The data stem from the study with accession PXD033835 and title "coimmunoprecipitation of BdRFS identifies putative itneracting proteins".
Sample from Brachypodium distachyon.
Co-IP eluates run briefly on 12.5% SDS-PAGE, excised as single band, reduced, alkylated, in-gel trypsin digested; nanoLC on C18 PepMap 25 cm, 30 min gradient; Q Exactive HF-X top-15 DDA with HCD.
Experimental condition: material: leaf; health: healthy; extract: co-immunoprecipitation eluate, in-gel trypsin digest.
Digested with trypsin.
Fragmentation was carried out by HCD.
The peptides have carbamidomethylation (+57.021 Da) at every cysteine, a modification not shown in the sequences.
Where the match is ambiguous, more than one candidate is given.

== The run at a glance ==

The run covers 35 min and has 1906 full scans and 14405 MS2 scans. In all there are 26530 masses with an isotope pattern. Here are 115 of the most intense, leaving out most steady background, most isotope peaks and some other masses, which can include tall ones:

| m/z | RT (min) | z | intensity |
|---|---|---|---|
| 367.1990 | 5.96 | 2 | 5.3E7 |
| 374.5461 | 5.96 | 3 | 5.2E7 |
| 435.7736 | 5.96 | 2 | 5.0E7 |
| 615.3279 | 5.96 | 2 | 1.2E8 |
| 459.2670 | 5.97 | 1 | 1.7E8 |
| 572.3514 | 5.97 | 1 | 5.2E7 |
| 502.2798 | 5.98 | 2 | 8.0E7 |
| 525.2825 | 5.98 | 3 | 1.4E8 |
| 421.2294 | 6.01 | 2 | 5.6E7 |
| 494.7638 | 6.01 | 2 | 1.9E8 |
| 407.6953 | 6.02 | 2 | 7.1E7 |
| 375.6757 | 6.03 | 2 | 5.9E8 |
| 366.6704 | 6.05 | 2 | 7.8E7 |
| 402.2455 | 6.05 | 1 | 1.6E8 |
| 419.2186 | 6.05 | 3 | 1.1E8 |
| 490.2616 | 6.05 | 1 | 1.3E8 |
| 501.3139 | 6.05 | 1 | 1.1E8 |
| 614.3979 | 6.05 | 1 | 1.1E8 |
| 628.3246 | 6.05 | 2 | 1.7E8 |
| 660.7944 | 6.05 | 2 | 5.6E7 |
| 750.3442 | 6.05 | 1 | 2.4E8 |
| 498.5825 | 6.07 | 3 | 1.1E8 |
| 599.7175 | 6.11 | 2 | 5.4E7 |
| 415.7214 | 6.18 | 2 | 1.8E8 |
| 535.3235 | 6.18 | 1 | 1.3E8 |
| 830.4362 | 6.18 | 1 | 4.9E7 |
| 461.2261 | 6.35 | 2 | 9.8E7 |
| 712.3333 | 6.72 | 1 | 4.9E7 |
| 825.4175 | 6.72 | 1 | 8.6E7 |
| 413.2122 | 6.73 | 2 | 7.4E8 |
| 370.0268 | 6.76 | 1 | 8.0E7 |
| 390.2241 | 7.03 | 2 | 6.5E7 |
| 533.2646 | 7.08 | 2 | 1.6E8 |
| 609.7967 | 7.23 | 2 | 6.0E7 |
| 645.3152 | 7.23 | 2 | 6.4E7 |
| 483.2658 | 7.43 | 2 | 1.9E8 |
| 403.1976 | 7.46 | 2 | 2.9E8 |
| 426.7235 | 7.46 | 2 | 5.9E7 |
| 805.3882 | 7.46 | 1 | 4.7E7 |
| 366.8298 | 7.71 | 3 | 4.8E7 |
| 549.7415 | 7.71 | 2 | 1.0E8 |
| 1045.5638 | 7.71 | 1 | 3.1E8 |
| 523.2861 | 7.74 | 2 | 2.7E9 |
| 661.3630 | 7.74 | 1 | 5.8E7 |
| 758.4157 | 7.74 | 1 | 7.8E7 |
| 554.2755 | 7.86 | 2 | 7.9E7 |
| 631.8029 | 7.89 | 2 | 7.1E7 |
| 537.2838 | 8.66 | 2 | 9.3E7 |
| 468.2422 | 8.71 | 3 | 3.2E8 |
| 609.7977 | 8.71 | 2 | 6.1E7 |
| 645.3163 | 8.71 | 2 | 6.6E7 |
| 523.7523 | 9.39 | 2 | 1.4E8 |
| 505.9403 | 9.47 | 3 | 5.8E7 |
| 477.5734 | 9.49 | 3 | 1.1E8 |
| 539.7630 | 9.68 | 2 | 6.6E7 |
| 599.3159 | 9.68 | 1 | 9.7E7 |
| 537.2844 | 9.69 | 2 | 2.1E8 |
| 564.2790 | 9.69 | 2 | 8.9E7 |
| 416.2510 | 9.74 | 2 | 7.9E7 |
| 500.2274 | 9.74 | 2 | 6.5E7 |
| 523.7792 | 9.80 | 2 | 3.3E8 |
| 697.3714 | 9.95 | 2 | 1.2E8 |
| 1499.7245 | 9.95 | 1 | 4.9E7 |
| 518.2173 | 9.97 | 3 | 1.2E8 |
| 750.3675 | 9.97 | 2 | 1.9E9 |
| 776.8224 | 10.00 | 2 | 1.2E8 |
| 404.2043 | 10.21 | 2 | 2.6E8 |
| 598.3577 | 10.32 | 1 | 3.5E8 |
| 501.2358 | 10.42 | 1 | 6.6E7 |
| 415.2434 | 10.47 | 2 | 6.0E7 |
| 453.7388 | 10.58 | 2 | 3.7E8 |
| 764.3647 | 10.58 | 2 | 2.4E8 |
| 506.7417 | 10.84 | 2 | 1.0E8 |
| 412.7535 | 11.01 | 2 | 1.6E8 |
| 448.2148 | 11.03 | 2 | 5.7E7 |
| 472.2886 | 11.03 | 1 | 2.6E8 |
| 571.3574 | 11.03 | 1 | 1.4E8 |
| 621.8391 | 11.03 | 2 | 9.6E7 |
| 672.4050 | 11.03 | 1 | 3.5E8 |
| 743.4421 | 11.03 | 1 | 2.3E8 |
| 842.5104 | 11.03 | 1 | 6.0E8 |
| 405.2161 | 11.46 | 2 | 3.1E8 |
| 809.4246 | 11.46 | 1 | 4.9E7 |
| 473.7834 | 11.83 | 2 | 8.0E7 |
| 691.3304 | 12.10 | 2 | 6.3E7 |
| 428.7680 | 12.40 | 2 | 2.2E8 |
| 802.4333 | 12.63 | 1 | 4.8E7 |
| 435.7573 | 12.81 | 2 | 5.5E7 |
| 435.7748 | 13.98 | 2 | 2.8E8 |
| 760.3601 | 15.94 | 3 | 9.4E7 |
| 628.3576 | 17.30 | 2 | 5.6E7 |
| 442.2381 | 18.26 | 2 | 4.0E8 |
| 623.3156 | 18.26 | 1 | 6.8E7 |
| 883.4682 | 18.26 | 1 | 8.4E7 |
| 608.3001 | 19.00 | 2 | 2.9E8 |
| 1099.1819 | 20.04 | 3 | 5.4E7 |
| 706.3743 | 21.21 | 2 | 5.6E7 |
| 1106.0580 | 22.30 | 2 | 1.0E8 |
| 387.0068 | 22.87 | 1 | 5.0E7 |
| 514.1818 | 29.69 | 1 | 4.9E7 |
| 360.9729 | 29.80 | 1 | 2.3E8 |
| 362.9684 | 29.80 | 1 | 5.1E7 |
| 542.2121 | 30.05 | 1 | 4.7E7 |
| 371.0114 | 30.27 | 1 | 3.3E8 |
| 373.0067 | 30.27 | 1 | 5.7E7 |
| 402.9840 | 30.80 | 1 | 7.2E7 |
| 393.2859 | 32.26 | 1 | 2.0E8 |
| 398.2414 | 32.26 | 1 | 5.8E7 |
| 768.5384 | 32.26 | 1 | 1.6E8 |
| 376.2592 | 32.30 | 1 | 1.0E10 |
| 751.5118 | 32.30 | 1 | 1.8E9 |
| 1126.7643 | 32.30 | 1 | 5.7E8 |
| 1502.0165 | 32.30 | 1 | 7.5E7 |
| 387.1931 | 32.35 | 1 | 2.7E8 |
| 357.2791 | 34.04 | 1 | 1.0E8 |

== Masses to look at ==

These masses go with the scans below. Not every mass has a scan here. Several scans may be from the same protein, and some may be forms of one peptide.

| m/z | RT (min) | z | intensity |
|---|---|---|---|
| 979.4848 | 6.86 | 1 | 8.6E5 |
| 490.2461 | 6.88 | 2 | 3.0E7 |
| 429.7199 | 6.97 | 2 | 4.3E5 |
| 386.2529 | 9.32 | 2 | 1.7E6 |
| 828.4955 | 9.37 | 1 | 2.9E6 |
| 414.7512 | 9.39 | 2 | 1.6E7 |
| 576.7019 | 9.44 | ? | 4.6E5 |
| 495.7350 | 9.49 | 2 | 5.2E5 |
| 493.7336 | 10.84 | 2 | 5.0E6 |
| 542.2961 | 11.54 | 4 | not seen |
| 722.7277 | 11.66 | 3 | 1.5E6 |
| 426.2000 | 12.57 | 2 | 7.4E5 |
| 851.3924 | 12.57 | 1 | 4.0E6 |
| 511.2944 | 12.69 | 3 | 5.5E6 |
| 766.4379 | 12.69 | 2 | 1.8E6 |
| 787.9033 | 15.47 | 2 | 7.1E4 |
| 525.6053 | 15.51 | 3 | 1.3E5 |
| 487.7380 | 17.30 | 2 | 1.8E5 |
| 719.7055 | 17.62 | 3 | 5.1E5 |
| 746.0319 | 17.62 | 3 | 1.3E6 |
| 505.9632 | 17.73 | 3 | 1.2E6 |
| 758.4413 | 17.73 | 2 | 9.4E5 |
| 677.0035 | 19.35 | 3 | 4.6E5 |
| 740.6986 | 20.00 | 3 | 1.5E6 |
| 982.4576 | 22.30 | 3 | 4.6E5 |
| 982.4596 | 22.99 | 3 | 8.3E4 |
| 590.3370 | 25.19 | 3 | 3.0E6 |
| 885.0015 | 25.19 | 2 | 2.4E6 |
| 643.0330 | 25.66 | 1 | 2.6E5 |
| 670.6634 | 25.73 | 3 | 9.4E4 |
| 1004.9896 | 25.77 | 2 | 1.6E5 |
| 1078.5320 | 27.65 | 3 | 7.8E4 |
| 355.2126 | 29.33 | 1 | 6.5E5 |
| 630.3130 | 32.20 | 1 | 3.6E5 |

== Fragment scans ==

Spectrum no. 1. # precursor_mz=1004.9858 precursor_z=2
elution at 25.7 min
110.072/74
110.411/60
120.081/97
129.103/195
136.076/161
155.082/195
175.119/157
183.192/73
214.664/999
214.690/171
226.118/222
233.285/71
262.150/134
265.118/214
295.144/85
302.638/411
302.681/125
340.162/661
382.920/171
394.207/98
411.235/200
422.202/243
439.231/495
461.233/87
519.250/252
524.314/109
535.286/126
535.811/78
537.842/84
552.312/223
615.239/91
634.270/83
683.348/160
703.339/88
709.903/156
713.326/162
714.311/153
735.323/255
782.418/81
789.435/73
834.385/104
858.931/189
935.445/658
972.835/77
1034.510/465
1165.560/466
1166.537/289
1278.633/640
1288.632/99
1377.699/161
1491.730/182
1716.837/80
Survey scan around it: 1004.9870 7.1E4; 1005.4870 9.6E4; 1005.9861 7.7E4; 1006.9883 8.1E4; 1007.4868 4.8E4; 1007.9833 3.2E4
Ranking: {"EYPGANVLMVTVTDQESR": "99%"}
Source protein: Amine oxidase domain-containing protein (BRADI_3g20677v3, A0A0Q3I6A4)
Assignments: 175.119 y1; 262.150 y2; 519.250 y4; 634.270 y5; 735.323 y6; 834.385 y7; 935.445 y8; 1034.510 y9; 1165.560 y10; 1278.633 y11; 1377.699 y12; 1491.730 y13; 1716.837 y16; 858.931 y16++; 615.239 b6-NH3; 713.326 b7-H2O; 714.311 b7-NH3; 265.118 a2; 155.082 int PG; 226.118 int PGA; 340.162 int PGAN; 439.231 int PGANV; 552.312 int PGANVL; 136.076 immonium Y

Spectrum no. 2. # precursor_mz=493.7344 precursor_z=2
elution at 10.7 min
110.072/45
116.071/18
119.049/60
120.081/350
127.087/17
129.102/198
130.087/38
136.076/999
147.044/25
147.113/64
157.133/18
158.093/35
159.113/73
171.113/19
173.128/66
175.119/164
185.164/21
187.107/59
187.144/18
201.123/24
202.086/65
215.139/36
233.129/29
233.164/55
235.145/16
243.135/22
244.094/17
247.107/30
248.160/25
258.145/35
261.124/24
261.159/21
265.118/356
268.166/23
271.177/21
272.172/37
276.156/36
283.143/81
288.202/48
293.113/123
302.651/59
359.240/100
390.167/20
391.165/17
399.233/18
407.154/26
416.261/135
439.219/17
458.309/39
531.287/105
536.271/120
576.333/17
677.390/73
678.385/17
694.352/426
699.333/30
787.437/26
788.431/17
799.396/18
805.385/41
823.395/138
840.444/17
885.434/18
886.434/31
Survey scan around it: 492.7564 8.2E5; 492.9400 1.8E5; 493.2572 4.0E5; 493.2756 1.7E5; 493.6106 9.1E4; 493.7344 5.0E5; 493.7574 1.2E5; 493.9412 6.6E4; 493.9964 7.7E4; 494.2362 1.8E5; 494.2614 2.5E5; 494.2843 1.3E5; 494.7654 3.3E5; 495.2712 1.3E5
Ranking: {"YEYDQLR": "98%"}
Source protein: Amine oxidase domain-containing protein (BRADI_3g20677v3, A0A0Q3I6A4)
Assignments: 175.119 y1; 288.202 y2; 416.261 y3; 531.287 y4; 694.352 y5; 823.395 y6; 293.113 b2; 158.093 y1-NH3; 271.177 y2-NH3; 399.233 y3-NH3; 805.385 y6-H2O; 265.118 a2; 244.094 int DQ; 407.154 int YDQ; 136.076 immonium Y

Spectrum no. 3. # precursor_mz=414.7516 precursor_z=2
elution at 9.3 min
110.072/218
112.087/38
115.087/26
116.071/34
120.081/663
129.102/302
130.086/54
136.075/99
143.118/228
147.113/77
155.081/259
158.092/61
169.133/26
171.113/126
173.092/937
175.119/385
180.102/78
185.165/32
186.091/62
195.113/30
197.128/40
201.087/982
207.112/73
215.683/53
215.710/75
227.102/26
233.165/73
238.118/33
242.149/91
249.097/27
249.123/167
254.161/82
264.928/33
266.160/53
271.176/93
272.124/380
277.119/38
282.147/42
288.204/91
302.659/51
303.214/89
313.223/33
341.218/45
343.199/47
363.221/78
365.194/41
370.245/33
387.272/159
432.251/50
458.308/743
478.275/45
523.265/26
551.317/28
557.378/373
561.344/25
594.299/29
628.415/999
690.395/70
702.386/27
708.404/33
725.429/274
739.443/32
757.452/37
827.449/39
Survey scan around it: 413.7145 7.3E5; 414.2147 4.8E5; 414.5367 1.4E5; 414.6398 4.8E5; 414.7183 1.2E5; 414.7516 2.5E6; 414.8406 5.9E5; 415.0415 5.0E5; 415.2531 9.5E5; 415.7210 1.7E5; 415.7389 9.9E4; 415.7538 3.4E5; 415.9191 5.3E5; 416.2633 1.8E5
Ranking: {"AEAVAVLR": "99%"}
Source protein: Amine oxidase domain-containing protein (BRADI_3g20677v3, A0A0Q3I6A4)
Assignments: 175.119 y1; 288.204 y2; 387.272 y3; 458.308 y4; 557.378 y5; 628.415 y6; 757.452 y7; 201.087 b2; 272.124 b3; 158.092 y1-NH3; 271.176 y2-NH3; 370.245 y3-NH3; 739.443 y7-H2O; 173.092 a2; 143.118 int AV-CO; 171.113 int AV; 242.149 int AVA; 341.218 int AVAV; 112.087 immonium R-NH3

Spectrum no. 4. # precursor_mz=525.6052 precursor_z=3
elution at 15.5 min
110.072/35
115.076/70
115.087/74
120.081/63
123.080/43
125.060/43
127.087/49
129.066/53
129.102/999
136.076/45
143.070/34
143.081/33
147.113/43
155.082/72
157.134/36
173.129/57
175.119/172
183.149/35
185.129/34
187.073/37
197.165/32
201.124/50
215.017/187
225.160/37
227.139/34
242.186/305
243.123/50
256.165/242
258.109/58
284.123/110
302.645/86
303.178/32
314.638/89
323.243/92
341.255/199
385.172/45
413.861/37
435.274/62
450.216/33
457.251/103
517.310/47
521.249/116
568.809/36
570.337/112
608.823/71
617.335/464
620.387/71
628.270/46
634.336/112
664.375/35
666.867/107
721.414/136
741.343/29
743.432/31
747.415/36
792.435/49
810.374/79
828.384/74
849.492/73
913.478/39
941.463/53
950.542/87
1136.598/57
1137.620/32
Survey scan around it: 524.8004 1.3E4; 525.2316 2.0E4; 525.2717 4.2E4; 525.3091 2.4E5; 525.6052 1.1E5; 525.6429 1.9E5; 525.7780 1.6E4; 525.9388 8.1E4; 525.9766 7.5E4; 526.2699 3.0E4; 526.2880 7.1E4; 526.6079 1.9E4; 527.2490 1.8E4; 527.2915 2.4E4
Ranking: {"PSGRDDISILAM[Oxidation]QR": "90%"}
Source protein: Amine oxidase domain-containing protein (BRADI_3g20677v3, A0A0Q3I6A4)
Assignments: 175.119 y1; 303.178 y2; 450.216 y3; 521.249 y4; 634.336 y5; 747.415 y6; 628.270 b6; 314.638 b6++; 741.343 b7; 828.384 b8; 941.463 b9; 457.251 y4-CH4SO; 570.337 y5-CH4SO; 810.374 b8-H2O; 913.478 a9

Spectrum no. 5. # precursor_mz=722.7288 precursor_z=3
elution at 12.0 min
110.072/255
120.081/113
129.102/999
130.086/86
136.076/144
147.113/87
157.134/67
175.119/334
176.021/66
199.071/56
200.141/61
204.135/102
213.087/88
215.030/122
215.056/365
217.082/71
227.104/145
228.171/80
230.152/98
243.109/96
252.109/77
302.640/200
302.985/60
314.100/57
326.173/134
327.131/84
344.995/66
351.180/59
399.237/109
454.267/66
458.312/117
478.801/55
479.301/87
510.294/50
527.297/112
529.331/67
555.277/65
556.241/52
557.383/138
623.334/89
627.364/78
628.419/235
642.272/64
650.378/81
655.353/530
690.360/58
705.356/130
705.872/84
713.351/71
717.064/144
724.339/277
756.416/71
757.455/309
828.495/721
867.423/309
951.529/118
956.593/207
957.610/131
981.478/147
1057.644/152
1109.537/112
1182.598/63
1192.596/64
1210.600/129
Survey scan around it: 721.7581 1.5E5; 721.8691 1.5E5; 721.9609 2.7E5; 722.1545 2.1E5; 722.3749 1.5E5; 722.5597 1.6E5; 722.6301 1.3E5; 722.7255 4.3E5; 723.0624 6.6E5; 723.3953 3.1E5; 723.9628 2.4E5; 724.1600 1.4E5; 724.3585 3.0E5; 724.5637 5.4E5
Compared with scan 3, this peptide measures about 1337.68 Da heavier. The peaks in common include that scan's y1, y4, y5, y6 and y7.
Ranking: {"RIEQQPDNQTKAEAVAVLR": "99%"}
Source protein: Amine oxidase domain-containing protein (BRADI_3g20677v3, A0A0Q3I6A4)
Assignments: 175.119 y1; 458.312 y4; 557.383 y5; 628.419 y6; 757.455 y7; 828.495 y8; 956.593 y9; 478.801 y9++; 1057.644 y10; 529.331 y10++; 650.378 y12++; 756.416 y14++; 399.237 b3; 527.297 b4; 655.353 b5; 867.423 b7; 981.478 b8; 1109.537 b9; 555.277 b9++; 1210.600 b10; 705.356 b12++; 1192.596 b10-H2O; 627.364 a5; 1182.598 a10; 717.064 precursor-NH3+++; 200.141 int KA; 213.087 int PD; 230.152 int TK; 243.109 int NQ; 327.131 int PDN; 556.241 int PDNQT

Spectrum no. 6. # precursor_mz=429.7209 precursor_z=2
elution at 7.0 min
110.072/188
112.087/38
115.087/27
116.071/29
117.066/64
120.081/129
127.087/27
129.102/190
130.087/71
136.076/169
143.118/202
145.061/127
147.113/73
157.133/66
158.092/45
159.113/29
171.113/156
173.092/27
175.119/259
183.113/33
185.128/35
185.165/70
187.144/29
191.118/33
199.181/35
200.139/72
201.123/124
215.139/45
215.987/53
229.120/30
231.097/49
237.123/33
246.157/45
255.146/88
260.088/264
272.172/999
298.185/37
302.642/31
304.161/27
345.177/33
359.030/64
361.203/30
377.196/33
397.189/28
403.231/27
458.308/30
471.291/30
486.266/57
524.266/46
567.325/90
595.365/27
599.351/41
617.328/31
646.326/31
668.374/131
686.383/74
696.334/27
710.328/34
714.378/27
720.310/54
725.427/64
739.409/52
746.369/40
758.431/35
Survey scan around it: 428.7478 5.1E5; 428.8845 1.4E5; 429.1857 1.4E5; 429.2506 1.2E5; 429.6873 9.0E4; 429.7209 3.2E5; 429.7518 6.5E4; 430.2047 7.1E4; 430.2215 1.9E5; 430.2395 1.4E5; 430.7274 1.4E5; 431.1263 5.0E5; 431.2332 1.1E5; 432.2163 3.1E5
Ranking: {"SGN[Deamidated]IVDPR": "99%"}
Source protein: Amine oxidase domain-containing protein (BRADI_3g20677v3, A0A0Q3I6A4)
Assignments: 175.119 y1; 272.172 y2; 486.266 y4; 599.351 y5; 714.378 y6; 145.061 b2; 260.088 b3; 158.092 y1-NH3; 255.146 y2-NH3; 377.196 y7-H2O++; 117.066 a2; 112.087 immonium R-NH3

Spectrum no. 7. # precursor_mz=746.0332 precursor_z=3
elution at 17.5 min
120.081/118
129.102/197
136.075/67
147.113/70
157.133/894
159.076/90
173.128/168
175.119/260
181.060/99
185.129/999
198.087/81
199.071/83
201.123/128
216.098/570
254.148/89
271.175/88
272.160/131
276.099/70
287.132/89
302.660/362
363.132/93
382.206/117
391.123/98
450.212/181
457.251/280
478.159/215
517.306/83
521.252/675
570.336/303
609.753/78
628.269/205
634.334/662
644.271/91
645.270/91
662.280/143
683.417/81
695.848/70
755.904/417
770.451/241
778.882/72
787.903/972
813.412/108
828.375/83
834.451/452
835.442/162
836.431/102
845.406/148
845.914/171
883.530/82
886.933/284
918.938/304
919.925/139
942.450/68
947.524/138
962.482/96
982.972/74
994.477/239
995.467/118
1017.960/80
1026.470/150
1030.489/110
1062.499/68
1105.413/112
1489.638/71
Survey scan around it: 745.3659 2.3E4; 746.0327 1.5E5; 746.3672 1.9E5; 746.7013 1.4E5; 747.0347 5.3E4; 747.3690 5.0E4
Compared with scan 4, this peptide measures about 661.28 Da heavier. Shared peaks include scan 4's y1, y3, y4 and y5. Shifted by that mass, divided by the ion's charge: that scan's b6++ to 645.270 (b12++ here), b8 to 1489.638 (b14 here).
Ranking: {"LASQM[Oxidation]DPSGRDDISILAM[Oxidation]QR": "99%"}
Source protein: Amine oxidase domain-containing protein (BRADI_3g20677v3, A0A0Q3I6A4)
Assignments: 175.119 y1; 450.212 y3; 521.252 y4; 634.334 y5; 834.451 y7; 947.524 y8; 695.848 y12++; 787.903 y14++; 845.406 y15++; 918.938 y16++; 982.972 y17++; 1026.470 y18++; 185.129 b2; 272.160 b3; 662.280 b6; 645.270 b12++; 1489.638 b14; 457.251 y4-CH4SO; 570.336 y5-CH4SO; 683.417 y6-CH4SO; 770.451 y7-CH4SO; 883.530 y8-CH4SO; 755.904 y14-CH4SO++; 778.882 y14-H2O++; 813.412 y15-CH4SO++; 886.933 y16-CH4SO++; 994.477 y18-CH4SO++; 1017.960 y18-NH3++; 254.148 b3-H2O; 382.206 b4-H2O; 644.271 b6-H2O; 157.133 a2; 159.076 int AS; 173.128 int IS-CO; 198.087 int SQ-H2O; 201.123 int IS; 216.098 int SQ; 276.099 int QM[Oxidation]; 287.132 int ASQ; 363.132 int SQM[Oxidation]; 478.159 int SQM[Oxidation]D; 628.269 int PSGRDD; 845.914 y15++ isotope

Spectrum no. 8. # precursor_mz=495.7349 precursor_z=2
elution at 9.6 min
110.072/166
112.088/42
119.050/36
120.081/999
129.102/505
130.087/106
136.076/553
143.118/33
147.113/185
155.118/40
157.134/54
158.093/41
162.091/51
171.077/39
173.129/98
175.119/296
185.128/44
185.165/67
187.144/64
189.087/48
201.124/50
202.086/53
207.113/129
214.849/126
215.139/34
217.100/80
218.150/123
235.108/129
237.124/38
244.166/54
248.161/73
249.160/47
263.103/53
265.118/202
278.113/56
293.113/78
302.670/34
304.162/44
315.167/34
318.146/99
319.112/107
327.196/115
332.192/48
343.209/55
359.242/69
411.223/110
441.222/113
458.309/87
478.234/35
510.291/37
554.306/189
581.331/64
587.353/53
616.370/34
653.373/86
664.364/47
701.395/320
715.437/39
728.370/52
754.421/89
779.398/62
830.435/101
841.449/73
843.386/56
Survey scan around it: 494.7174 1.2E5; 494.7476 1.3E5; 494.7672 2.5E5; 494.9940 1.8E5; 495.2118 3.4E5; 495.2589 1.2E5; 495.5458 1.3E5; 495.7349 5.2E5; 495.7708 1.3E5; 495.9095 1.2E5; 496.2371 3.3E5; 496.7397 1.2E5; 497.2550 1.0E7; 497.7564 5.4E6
Ranking: {"FDM[Oxidation]AVYTK": "99%"}
Source protein: Amine oxidase domain-containing protein (BRADI_3g20677v3, A0A0Q3I6A4)
Assignments: 147.113 y1; 248.161 y2; 411.223 y3; 510.291 y4; 581.331 y5; 728.370 y6; 843.386 y7; 263.103 b2; 129.102 y1-H2O; 130.087 y1-NH3; 664.364 y6-CH4SO; 779.398 y7-CH4SO; 235.108 a2; 318.146 int M[Oxidation]AV; 120.081 immonium F; 136.076 immonium Y

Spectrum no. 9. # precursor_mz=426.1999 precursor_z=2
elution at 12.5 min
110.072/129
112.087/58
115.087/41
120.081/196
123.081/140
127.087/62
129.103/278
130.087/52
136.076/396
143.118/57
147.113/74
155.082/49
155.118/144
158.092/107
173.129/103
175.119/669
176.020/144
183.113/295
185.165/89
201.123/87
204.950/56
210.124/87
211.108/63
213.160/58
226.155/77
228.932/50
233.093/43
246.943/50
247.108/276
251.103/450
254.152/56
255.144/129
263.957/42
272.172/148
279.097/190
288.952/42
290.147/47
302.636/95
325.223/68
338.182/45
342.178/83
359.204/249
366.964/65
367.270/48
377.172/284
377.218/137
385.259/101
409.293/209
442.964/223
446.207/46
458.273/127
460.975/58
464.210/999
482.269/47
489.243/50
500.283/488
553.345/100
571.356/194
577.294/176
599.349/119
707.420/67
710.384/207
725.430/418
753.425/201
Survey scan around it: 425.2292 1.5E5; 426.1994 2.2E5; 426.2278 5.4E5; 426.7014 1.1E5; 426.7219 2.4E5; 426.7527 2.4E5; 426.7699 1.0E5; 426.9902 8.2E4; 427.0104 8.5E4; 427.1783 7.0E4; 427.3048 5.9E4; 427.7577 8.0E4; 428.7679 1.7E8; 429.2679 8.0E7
Ranking: {"[Gln->pyro-Glu]-QYLSSDR": "98%"}
Source protein: Amine oxidase domain-containing protein (BRADI_3g20677v3, A0A0Q3I6A4)
Assignments: 175.119 y1; 290.147 y2; 464.210 y4; 577.294 y5; 158.092 y1-NH3; 247.108 a2; 112.087 immonium R-NH3; 136.076 immonium Y

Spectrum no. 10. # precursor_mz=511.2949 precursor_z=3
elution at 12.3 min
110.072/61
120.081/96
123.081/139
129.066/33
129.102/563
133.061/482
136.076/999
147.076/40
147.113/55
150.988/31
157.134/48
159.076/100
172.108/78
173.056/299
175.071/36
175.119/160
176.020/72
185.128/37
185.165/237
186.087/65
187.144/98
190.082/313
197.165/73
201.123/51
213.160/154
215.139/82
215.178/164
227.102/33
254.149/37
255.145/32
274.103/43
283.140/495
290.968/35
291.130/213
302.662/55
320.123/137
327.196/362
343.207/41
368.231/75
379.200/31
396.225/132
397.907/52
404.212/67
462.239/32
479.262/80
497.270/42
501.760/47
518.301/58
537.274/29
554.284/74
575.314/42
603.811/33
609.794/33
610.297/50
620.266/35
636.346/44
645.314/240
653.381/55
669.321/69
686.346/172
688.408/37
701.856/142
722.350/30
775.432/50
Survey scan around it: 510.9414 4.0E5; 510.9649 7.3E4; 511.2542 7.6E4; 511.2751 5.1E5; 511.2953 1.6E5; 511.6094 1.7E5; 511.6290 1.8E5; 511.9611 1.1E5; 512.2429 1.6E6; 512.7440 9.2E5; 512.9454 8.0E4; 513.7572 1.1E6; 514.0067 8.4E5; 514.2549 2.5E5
Ranking: {"VIIVGAGM[Oxidation]SGISAGKR": "90%"}
Source protein: Amine oxidase domain-containing protein (BRADI_3g20677v3, A0A0Q3I6A4)
Assignments: 175.119 y1; 518.301 y5; 688.408 y7; 775.432 y8; 554.284 y12++; 603.811 y13++; 213.160 b2; 343.207 y3-NH3; 172.108 y3-NH3++; 185.165 a2

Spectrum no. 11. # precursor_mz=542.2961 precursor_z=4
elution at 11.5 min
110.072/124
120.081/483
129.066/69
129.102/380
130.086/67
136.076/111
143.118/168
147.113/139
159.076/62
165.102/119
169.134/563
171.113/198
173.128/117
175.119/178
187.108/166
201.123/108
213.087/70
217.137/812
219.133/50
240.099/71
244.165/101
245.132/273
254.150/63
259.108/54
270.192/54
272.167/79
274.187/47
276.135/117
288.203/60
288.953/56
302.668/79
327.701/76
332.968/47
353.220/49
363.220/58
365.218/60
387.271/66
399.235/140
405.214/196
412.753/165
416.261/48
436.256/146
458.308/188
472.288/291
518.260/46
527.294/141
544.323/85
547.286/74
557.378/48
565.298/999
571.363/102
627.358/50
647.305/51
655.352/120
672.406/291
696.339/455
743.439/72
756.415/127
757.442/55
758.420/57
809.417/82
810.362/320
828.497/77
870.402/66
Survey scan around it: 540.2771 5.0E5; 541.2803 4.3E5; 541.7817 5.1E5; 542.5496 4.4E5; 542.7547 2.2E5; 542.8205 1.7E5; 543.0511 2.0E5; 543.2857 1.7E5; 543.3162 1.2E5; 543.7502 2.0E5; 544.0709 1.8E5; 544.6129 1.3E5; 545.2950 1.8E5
The same neutral mass as scan 5, in a different charge state. Recurring here: that scan's b3, b4, b5, y1, y4, y5, y8 and y14++.
Ranking: {"RIEQQPDNQTKAEAVAVLR": "90%"}
Source protein: Amine oxidase domain-containing protein (BRADI_3g20677v3, A0A0Q3I6A4)
Assignments: 175.119 y1; 288.203 y2; 387.271 y3; 458.308 y4; 557.378 y5; 828.497 y8; 353.220 y10+++; 756.415 y14++; 270.192 b2; 399.235 b3; 527.294 b4; 655.352 b5; 627.358 a5

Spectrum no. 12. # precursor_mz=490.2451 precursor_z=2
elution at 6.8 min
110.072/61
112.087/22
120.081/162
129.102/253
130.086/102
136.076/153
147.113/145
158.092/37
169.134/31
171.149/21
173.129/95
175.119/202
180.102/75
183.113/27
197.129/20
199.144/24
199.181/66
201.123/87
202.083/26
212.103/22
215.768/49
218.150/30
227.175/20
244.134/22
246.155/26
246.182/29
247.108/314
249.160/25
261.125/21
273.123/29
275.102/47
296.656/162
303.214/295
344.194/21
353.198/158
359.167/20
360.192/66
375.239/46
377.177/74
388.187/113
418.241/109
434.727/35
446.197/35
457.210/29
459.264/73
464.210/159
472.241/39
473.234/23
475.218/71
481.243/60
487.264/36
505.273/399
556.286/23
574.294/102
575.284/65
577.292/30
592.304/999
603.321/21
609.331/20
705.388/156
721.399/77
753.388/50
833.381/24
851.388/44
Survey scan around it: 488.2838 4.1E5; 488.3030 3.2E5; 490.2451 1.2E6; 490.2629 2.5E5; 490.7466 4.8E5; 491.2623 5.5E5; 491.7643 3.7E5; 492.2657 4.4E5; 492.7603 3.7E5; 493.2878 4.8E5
Relative to scan 9, this peptide measures about 128.09 Da heavier. Shifted by that mass: that scan's y1 to 303.214 (y2 here), y2 to 418.241 (y3 here), y4 to 592.304 (y5 here), y5 to 705.388 (y6 here).
Ranking: {"[Gln->pyro-Glu]-QYLSSDRK": "99%"}
Source protein: Amine oxidase domain-containing protein (BRADI_3g20677v3, A0A0Q3I6A4)
Assignments: 147.113 y1; 303.214 y2; 418.241 y3; 505.273 y4; 592.304 y5; 296.656 y5++; 705.388 y6; 353.198 y6++; 434.727 y7++; 275.102 b2; 388.187 b3; 475.218 b4; 833.381 b7; 129.102 y1-H2O; 130.086 y1-NH3; 487.264 y4-H2O; 244.134 y4-H2O++; 574.294 y5-H2O; 575.284 y5-NH3; 344.194 y6-H2O++; 457.210 b4-H2O; 247.108 a2; 360.192 a3; 481.243 precursor-H2O++; 173.129 int LS-CO; 183.113 int LS-H2O; 201.123 int LS; 359.167 int SDR; 446.197 int SSDR; 112.087 immonium R-NH3; 136.076 immonium Y

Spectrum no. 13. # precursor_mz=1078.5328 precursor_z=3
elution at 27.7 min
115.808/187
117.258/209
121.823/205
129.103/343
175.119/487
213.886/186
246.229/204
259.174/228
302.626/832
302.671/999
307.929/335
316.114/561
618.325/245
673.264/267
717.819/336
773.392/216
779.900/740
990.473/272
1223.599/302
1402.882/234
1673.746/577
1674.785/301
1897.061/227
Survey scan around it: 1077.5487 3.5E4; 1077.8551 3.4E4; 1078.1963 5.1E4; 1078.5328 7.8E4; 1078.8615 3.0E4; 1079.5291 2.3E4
Ranking: {"ADEVEELGGKLASQMDPSGRDDISILAMQR picked at isotope +2": "60%"}
Source protein: Amine oxidase domain-containing protein (BRADI_3g20677v3, A0A0Q3I6A4), if the peptide is right
Assignments: 175.119 y1; 779.900 y14++; 1223.599 y23++; 316.114 b3; 673.264 b6; 1673.746 b16

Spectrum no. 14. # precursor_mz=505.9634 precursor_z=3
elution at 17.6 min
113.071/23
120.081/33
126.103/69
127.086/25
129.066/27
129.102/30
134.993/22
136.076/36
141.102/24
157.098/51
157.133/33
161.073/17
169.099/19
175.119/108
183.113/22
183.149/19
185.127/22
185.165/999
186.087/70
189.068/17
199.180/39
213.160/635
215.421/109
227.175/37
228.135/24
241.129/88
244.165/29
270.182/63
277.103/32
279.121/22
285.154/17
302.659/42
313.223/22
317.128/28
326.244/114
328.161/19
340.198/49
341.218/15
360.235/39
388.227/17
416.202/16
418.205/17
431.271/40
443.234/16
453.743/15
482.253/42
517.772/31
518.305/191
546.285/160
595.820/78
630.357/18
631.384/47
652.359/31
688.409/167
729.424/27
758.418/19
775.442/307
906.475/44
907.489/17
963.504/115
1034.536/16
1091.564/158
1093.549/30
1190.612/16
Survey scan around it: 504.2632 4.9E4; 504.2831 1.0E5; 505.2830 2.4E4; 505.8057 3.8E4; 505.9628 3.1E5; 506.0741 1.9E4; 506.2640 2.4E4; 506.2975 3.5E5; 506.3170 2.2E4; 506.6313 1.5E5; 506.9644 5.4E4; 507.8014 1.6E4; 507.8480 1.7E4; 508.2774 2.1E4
Against scan 10, the neutral mass is about 15.99 Da lighter. Recurring here: scan 10's b2, y1, y5, y7 and y8. Moved by the same mass, divided by the ion's charge: that scan's y12++ to 546.285, y13++ to 595.820.
Ranking: {"VIIVGAGMSGISAGKR": "99%"}
Source protein: Amine oxidase domain-containing protein (BRADI_3g20677v3, A0A0Q3I6A4)
Assignments: 175.119 y1; 360.235 y3; 431.271 y4; 518.305 y5; 631.384 y6; 688.409 y7; 775.442 y8; 388.227 y8++; 906.475 y9; 453.743 y9++; 963.504 y10; 482.253 y10++; 1034.536 y11; 517.772 y11++; 1091.564 y12; 546.285 y12++; 1190.612 y13; 595.820 y13++; 652.359 y14++; 213.160 b2; 326.244 b3; 758.418 y8-NH3; 185.165 a2; 129.066 int GA; 129.102 int VG-CO; 157.098 int VG; 161.073 int GM-CO; 186.087 int GAG; 189.068 int GM; 199.180 int II-CO; 227.175 int II; 228.135 int VGA; 270.182 int IVG; 285.154 int VGAG; 317.128 int GAGM; 341.218 int IVGA

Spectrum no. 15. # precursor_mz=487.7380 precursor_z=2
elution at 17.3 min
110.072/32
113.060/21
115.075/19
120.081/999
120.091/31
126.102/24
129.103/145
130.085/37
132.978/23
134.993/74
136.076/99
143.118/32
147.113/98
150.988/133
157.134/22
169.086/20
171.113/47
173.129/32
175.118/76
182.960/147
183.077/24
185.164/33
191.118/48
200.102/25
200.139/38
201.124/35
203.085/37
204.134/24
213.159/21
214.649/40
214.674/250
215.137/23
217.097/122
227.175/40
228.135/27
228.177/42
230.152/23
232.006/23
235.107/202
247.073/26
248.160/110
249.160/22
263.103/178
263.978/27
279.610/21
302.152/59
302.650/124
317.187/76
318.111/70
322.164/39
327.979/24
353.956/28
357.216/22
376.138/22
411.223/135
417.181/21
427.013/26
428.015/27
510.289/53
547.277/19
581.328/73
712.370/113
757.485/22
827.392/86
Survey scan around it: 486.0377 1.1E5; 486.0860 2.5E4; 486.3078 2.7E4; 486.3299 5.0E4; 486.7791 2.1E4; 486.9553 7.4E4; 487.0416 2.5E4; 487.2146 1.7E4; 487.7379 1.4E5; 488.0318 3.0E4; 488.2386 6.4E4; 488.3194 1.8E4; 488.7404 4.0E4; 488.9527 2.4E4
Against scan 8, the neutral mass is about 15.99 Da lighter. The peaks in common include scan 8's b2, y1, y2, y3, y4 and y5. Moved by the same mass: that scan's y6 to 712.370, y7 to 827.392.
Ranking: {"FDMAVYTK": "99%"}
Source protein: Amine oxidase domain-containing protein (BRADI_3g20677v3, A0A0Q3I6A4)
Assignments: 147.113 y1; 248.160 y2; 411.223 y3; 510.289 y4; 581.328 y5; 712.370 y6; 827.392 y7; 263.103 b2; 129.103 y1-H2O; 130.085 y1-NH3; 230.152 y2-H2O; 235.107 a2; 143.118 int AV-CO; 171.113 int AV; 203.085 int MA; 247.073 int DM; 302.152 int MAV; 318.111 int DMA; 417.181 int DMAV; 120.081 immonium F; 136.076 immonium Y

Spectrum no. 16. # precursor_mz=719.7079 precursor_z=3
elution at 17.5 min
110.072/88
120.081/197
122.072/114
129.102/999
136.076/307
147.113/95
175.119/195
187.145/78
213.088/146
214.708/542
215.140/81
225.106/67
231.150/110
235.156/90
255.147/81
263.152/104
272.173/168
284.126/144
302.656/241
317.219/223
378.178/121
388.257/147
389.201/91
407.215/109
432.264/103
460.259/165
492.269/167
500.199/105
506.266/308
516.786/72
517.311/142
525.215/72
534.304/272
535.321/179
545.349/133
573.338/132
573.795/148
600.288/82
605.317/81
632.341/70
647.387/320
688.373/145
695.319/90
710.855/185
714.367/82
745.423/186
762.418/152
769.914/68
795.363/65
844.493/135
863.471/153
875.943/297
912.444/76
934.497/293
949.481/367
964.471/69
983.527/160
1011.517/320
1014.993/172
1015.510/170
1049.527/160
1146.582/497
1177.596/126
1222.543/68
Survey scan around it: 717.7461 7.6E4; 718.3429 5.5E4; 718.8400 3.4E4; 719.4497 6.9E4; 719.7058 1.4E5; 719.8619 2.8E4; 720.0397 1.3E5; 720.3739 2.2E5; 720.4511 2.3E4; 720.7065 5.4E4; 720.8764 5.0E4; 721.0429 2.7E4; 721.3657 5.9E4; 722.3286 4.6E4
Ranking: {"KMFPDRHVPDATDIYVPR": "99%"}
Source protein: Amine oxidase domain-containing protein (BRADI_3g20677v3, A0A0Q3I6A4)
Assignments: 175.119 y1; 272.173 y2; 534.304 y4; 647.387 y5; 762.418 y6; 863.471 y7; 934.497 y8; 1049.527 y9; 1146.582 y10; 573.795 y10++; 769.914 y13++; 875.943 y15++; 949.481 y16++; 1014.993 y17++; 407.215 b3; 912.444 b7; 1011.517 b8; 506.266 b8++; 255.147 y2-NH3; 389.201 b3-H2O; 983.527 a8; 213.088 int PD; 284.126 int PDA; 500.199 int PDATD; 605.317 int PDRHV; 110.072 immonium H; 120.081 immonium F; 136.076 immonium Y

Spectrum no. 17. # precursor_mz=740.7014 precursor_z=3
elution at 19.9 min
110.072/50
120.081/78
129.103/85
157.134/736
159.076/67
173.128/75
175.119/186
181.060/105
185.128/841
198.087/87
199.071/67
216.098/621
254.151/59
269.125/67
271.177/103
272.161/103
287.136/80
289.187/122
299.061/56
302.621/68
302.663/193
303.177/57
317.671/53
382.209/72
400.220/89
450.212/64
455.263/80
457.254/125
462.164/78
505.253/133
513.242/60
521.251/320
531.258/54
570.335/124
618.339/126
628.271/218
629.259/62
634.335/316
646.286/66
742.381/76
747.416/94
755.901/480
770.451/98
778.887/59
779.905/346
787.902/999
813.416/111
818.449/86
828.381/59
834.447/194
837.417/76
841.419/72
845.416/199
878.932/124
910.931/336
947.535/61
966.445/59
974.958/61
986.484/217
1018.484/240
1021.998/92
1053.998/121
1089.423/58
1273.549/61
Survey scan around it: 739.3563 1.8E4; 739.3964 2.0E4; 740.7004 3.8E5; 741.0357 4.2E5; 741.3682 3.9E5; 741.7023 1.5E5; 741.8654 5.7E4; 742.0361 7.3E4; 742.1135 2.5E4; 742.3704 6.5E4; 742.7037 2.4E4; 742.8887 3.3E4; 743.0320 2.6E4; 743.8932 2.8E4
Compared with scan 7, this peptide measures about 16.00 Da lighter. Recurring here: scan 7's y1, y3, y4, y5, y7, y8, y14++ and y15++. Moved by the same mass, divided by the ion's charge: that scan's b6 to 646.286, y16++ to 910.931, y17++ to 974.958, y18++ to 1018.484.
Ranking: {"LASQMDPSGRDDISILAM[Oxidation]QR": "99%"}
Source protein: Amine oxidase domain-containing protein (BRADI_3g20677v3, A0A0Q3I6A4)
Assignments: 175.119 y1; 303.177 y2; 450.212 y3; 521.251 y4; 634.335 y5; 317.671 y5++; 747.416 y6; 834.447 y7; 947.535 y8; 787.902 y14++; 845.416 y15++; 910.931 y16++; 974.958 y17++; 1018.484 y18++; 1053.998 y19++; 185.128 b2; 272.161 b3; 400.220 b4; 531.258 b5; 646.286 b6; 1273.549 b12; 457.254 y4-CH4SO; 570.335 y5-CH4SO; 770.451 y7-CH4SO; 755.901 y14-CH4SO++; 778.887 y14-H2O++; 813.416 y15-CH4SO++; 878.932 y16-CH4SO++; 966.445 y17-NH3++; 986.484 y18-CH4SO++; 1021.998 y19-CH4SO++; 254.151 b3-H2O; 382.209 b4-H2O; 628.271 b6-H2O; 629.259 b6-NH3; 841.419 b16-H2O++; 157.134 a2; 159.076 int AS; 198.087 int SQ-H2O; 216.098 int SQ; 269.125 int ASQ-H2O; 287.136 int ASQ; 462.164 int SQMD; 513.242 int PSGRD

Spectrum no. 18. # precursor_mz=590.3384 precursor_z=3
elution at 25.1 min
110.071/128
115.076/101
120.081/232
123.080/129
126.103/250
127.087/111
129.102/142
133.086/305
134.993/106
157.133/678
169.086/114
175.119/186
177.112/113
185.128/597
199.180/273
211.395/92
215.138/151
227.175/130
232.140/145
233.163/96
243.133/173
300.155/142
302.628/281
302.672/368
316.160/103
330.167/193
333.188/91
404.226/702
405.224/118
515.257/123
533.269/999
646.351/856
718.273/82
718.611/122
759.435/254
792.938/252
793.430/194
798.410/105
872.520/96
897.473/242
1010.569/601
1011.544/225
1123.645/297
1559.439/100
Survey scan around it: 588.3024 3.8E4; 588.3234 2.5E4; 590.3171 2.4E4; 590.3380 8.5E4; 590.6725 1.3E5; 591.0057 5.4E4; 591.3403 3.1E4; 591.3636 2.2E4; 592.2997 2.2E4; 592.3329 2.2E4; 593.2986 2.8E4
Ranking: {"LADAGVRDVLILEATGR": "99%"}
Source protein: Amine oxidase domain-containing protein (BRADI_3g20677v3, A0A0Q3I6A4)
Assignments: 175.119 y1; 232.140 y2; 333.188 y3; 404.226 y4; 533.269 y5; 646.351 y6; 759.435 y7; 872.520 y8; 792.938 y15++; 185.128 b2; 300.155 b3; 798.410 b8; 897.473 b9; 1010.569 b10; 1123.645 b11; 316.160 y3-NH3; 515.257 y5-H2O; 157.133 a2; 199.180 int LI-CO; 215.138 int LE-CO; 227.175 int LI; 243.133 int LE

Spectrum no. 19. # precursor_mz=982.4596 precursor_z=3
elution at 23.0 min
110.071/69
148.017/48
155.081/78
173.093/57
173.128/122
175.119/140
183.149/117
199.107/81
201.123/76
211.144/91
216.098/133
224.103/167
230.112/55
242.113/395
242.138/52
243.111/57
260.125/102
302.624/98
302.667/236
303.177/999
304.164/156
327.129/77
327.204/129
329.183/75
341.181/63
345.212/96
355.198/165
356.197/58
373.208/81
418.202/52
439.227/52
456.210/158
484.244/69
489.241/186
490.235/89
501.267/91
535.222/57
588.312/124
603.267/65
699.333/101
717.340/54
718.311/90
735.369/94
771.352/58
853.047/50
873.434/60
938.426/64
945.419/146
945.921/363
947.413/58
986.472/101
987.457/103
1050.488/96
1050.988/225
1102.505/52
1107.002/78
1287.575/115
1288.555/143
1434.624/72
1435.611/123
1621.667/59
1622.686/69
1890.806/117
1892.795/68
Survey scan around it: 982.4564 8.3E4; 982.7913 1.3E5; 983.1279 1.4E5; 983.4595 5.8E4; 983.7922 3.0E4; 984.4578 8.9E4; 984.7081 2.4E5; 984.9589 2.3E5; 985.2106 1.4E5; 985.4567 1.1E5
Ranking: {"ATSLQNTEPLPTAADFGEDN[Deamidated]HFVADQR": "85%"}
Source protein: Amine oxidase domain-containing protein (BRADI_3g20677v3, A0A0Q3I6A4)
Assignments: 175.119 y1; 303.177 y2; 418.202 y3; 489.241 y4; 588.312 y5; 735.369 y6; 987.457 y8; 1102.505 y9; 1288.555 y11; 1435.611 y12; 718.311 y12++; 1621.667 y14; 1890.806 y17; 945.921 y17++; 1050.988 y19++; 173.093 b2; 260.125 b3; 373.208 b4; 501.267 b5; 1107.002 y20-NH3++; 155.081 b2-H2O; 242.113 b3-H2O; 355.198 b4-H2O; 484.244 b5-NH3; 699.333 b7-NH3; 345.212 a4; 173.128 int SL-CO; 183.149 int PL-CO; 199.107 int PT; 201.123 int SL; 211.144 int PL; 216.098 int NT; 243.111 int QN; 329.183 int SLQ; 341.181 int PTAA; 456.210 int PTAAD; 110.071 immonium H

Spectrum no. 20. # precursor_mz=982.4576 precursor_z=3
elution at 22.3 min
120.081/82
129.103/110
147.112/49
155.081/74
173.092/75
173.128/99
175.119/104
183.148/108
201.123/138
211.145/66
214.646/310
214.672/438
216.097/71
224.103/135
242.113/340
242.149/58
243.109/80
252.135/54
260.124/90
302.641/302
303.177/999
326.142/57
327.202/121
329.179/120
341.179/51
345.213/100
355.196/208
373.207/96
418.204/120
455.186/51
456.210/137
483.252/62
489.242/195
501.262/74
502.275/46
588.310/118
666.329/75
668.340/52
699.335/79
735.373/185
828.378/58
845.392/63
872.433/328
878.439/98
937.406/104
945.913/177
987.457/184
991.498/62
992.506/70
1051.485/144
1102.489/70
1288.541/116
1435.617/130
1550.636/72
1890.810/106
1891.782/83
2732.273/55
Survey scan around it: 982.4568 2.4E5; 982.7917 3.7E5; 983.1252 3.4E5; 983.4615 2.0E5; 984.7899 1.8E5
The same precursor as scan 19. Recurring here: scan 19's y5, y6, y8, y9, y11, y12, y17 and y17++.
Ranking: {"ATSLQNTEPLPTAADFGEDN[Deamidated]HFVADQR": "99%"}
Source protein: Amine oxidase domain-containing protein (BRADI_3g20677v3, A0A0Q3I6A4)
Assignments: 175.119 y1; 303.177 y2; 418.204 y3; 489.242 y4; 588.310 y5; 735.373 y6; 872.433 y7; 987.457 y8; 1102.489 y9; 1288.541 y11; 1435.617 y12; 1550.636 y13; 1890.810 y17; 945.913 y17++; 173.092 b2; 260.124 b3; 373.207 b4; 501.262 b5; 845.392 b8; 937.406 y17-NH3++; 155.081 b2-H2O; 242.113 b3-H2O; 355.196 b4-H2O; 483.252 b5-H2O; 699.335 b7-NH3; 828.378 b8-NH3; 345.213 a4; 173.128 int SL-CO; 183.148 int PL-CO; 201.123 int SL; 211.145 int PL; 216.097 int NT; 242.149 int LQ; 243.109 int QN; 329.179 int SLQ; 341.179 int PTAA; 456.210 int PTAAD; 120.081 immonium F

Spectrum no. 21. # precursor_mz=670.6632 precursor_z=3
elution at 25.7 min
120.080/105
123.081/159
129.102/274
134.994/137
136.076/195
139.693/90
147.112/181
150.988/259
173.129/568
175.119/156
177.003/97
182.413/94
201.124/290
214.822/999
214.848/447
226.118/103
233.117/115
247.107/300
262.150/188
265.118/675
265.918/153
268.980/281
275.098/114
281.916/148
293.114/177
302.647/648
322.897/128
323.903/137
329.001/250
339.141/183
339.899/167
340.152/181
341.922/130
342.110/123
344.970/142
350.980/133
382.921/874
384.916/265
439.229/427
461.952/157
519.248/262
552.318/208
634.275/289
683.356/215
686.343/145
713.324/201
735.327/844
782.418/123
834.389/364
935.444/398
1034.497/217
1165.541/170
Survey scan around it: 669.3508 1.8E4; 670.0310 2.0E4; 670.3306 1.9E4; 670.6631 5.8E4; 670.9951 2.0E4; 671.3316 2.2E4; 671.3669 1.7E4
Ranking: {"EYPGANVLMVTVTDQESR picked at isotope +1": "99%"}
Source protein: Amine oxidase domain-containing protein (BRADI_3g20677v3, A0A0Q3I6A4)
Assignments: 175.119 y1; 262.150 y2; 519.248 y4; 634.275 y5; 735.327 y6; 834.389 y7; 935.444 y8; 1034.497 y9; 1165.541 y10; 293.114 b2; 275.098 b2-H2O; 713.324 b7-H2O; 265.118 a2; 226.118 int PGA; 439.229 int PGANV; 136.076 immonium Y

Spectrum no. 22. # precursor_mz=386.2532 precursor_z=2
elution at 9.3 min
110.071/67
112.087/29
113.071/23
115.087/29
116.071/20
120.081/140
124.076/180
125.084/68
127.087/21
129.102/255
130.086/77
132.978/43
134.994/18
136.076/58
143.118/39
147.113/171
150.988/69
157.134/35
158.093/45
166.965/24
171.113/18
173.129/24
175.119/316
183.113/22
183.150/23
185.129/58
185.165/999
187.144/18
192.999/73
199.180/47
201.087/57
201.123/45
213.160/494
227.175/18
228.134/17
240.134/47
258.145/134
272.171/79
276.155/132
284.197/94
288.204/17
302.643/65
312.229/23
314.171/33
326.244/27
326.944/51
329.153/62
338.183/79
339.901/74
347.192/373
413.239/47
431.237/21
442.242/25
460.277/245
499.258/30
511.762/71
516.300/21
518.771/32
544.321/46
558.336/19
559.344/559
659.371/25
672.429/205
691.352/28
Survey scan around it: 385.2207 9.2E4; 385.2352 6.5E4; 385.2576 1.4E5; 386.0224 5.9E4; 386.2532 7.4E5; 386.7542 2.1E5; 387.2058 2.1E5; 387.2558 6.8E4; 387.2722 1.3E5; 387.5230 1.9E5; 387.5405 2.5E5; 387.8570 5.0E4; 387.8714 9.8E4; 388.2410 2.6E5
Ranking: {"VLVIAEK": "98%"}
Source protein: SUF system FeS cluster assembly SufBD core domain-containing protein (LOC100825497, I1HBL2)
Assignments: 147.113 y1; 276.155 y2; 347.192 y3; 460.277 y4; 559.344 y5; 672.429 y6; 213.160 b2; 312.229 b3; 129.102 y1-H2O; 130.086 y1-NH3; 258.145 y2-H2O; 185.165 a2; 157.134 int IA-CO; 185.129 int IA; 201.087 int AE; 284.197 int VIA; 314.171 int IAE; 326.244 int LVI; 413.239 int VIAE

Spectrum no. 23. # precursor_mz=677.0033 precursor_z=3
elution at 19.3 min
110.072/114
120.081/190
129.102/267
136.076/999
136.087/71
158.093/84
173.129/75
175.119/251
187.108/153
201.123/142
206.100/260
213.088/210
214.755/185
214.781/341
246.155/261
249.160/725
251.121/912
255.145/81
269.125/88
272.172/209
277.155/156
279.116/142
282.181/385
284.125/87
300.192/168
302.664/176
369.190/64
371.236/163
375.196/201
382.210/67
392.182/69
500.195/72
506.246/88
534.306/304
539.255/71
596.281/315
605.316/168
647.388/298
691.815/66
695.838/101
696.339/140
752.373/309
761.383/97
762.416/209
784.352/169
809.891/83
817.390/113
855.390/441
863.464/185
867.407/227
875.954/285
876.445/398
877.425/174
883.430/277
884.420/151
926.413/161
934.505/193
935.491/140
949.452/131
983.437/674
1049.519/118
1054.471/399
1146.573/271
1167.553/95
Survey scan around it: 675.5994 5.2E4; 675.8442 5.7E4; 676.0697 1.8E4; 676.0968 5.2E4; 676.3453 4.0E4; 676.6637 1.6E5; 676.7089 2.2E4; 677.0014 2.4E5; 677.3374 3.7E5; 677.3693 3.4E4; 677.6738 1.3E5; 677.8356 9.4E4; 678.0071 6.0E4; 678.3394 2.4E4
Against scan 16, this peptide measures about 128.11 Da lighter. Shared peaks include that scan's y4, y5, y6, y7, y8, y9, y10 and y15++.
Ranking: {"MFPDRHVPDATDIYVPR": "99%"}
Source protein: Amine oxidase domain-containing protein (BRADI_3g20677v3, A0A0Q3I6A4)
Assignments: 175.119 y1; 272.172 y2; 371.236 y3; 534.306 y4; 647.388 y5; 762.416 y6; 863.464 y7; 934.505 y8; 1049.519 y9; 1146.573 y10; 875.954 y15++; 279.116 b2; 784.352 b6; 883.430 b7; 691.815 b12++; 158.093 y1-NH3; 255.145 y2-NH3; 761.383 y13-NH3++; 539.255 b9-H2O++; 251.121 a2; 284.125 int PDA; 369.190 int PDR; 392.182 int DIY; 500.195 int PDATD; 506.246 int PDRH; 605.316 int PDRHV; 110.072 immonium H; 120.081 immonium F; 136.076 immonium Y

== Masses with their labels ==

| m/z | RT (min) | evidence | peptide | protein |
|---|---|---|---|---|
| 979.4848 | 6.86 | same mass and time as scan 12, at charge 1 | [Gln->pyro-Glu]-QYLSSDRK | Amine oxidase domain-containing protein (A0A0Q3I6A4) |
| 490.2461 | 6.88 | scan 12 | [Gln->pyro-Glu]-QYLSSDRK | Amine oxidase domain-containing protein (A0A0Q3I6A4) |
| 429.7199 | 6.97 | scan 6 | SGN[Deamidated]IVDPR | Amine oxidase domain-containing protein (A0A0Q3I6A4) |
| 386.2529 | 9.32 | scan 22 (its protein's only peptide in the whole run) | VLVIAEK | SUF system FeS cluster assembly SufBD core domain-containing protein (I1HBL2) (rests on one peptide) |
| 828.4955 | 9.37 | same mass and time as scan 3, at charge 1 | AEAVAVLR | Amine oxidase domain-containing protein (A0A0Q3I6A4) |
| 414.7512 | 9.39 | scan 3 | AEAVAVLR | Amine oxidase domain-containing protein (A0A0Q3I6A4) |
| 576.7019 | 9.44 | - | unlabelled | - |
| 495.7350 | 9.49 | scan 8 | FDM[Oxidation]AVYTK | Amine oxidase domain-containing protein (A0A0Q3I6A4) |
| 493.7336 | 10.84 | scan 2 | YEYDQLR | Amine oxidase domain-containing protein (A0A0Q3I6A4) |
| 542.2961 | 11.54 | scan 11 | RIEQQPDNQTKAEAVAVLR | Amine oxidase domain-containing protein (A0A0Q3I6A4) |
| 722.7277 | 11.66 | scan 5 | RIEQQPDNQTKAEAVAVLR | Amine oxidase domain-containing protein (A0A0Q3I6A4) |
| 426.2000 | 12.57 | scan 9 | [Gln->pyro-Glu]-QYLSSDR | Amine oxidase domain-containing protein (A0A0Q3I6A4) |
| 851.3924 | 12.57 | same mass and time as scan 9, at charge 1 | [Gln->pyro-Glu]-QYLSSDR | Amine oxidase domain-containing protein (A0A0Q3I6A4) |
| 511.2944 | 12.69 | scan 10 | VIIVGAGM[Oxidation]SGISAGKR | Amine oxidase domain-containing protein (A0A0Q3I6A4) |
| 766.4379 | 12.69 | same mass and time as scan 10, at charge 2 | VIIVGAGM[Oxidation]SGISAGKR | Amine oxidase domain-containing protein (A0A0Q3I6A4) |
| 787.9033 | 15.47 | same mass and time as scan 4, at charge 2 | PSGRDDISILAM[Oxidation]QR | Amine oxidase domain-containing protein (A0A0Q3I6A4) |
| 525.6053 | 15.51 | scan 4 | PSGRDDISILAM[Oxidation]QR | Amine oxidase domain-containing protein (A0A0Q3I6A4) |
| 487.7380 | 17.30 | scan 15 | FDMAVYTK | Amine oxidase domain-containing protein (A0A0Q3I6A4) |
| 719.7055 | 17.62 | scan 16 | KMFPDRHVPDATDIYVPR | Amine oxidase domain-containing protein (A0A0Q3I6A4) |
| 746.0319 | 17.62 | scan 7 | LASQM[Oxidation]DPSGRDDISILAM[Oxidation]QR | Amine oxidase domain-containing protein (A0A0Q3I6A4) |
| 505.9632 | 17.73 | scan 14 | VIIVGAGMSGISAGKR | Amine oxidase domain-containing protein (A0A0Q3I6A4) |
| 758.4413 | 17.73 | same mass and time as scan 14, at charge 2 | VIIVGAGMSGISAGKR | Amine oxidase domain-containing protein (A0A0Q3I6A4) |
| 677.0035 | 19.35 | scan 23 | MFPDRHVPDATDIYVPR | Amine oxidase domain-containing protein (A0A0Q3I6A4) |
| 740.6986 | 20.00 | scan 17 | LASQMDPSGRDDISILAM[Oxidation]QR | Amine oxidase domain-containing protein (A0A0Q3I6A4) |
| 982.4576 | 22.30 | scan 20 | ATSLQNTEPLPTAADFGEDN[Deamidated]HFVADQR | Amine oxidase domain-containing protein (A0A0Q3I6A4) |
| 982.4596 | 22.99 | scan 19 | ATSLQNTEPLPTAADFGEDN[Deamidated]HFVADQR | Amine oxidase domain-containing protein (A0A0Q3I6A4) |
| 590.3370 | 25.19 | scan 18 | LADAGVRDVLILEATGR | Amine oxidase domain-containing protein (A0A0Q3I6A4) |
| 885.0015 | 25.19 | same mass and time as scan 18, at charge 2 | LADAGVRDVLILEATGR | Amine oxidase domain-containing protein (A0A0Q3I6A4) |
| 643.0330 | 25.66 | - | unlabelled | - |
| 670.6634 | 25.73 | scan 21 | EYPGANVLMVTVTDQESR picked at isotope +1 | Amine oxidase domain-containing protein (A0A0Q3I6A4) |
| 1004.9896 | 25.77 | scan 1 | EYPGANVLMVTVTDQESR | Amine oxidase domain-containing protein (A0A0Q3I6A4) |
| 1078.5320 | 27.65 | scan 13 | ADEVEELGGKLASQMDPSGRDDISILAMQR picked at isotope +2 (uncertain) | Amine oxidase domain-containing protein (A0A0Q3I6A4), if the peptide is right |
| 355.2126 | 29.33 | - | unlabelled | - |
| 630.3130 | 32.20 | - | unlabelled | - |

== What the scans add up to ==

- Scans 1, 2, 3, 4, 5, 6, 7, 8, 9, 10, 11, 12, 14, 15, 16, 17, 18, 19, 20, 21 and 23: 15 peptides of Amine oxidase domain-containing protein (BRADI_3g20677v3, A0A0Q3I6A4). These scans cover residues 31-63, 140-159, 191-217, 229-244, 307-314, 352-406 and 427-433 of its 493 residues. Scan 13 may belong here too.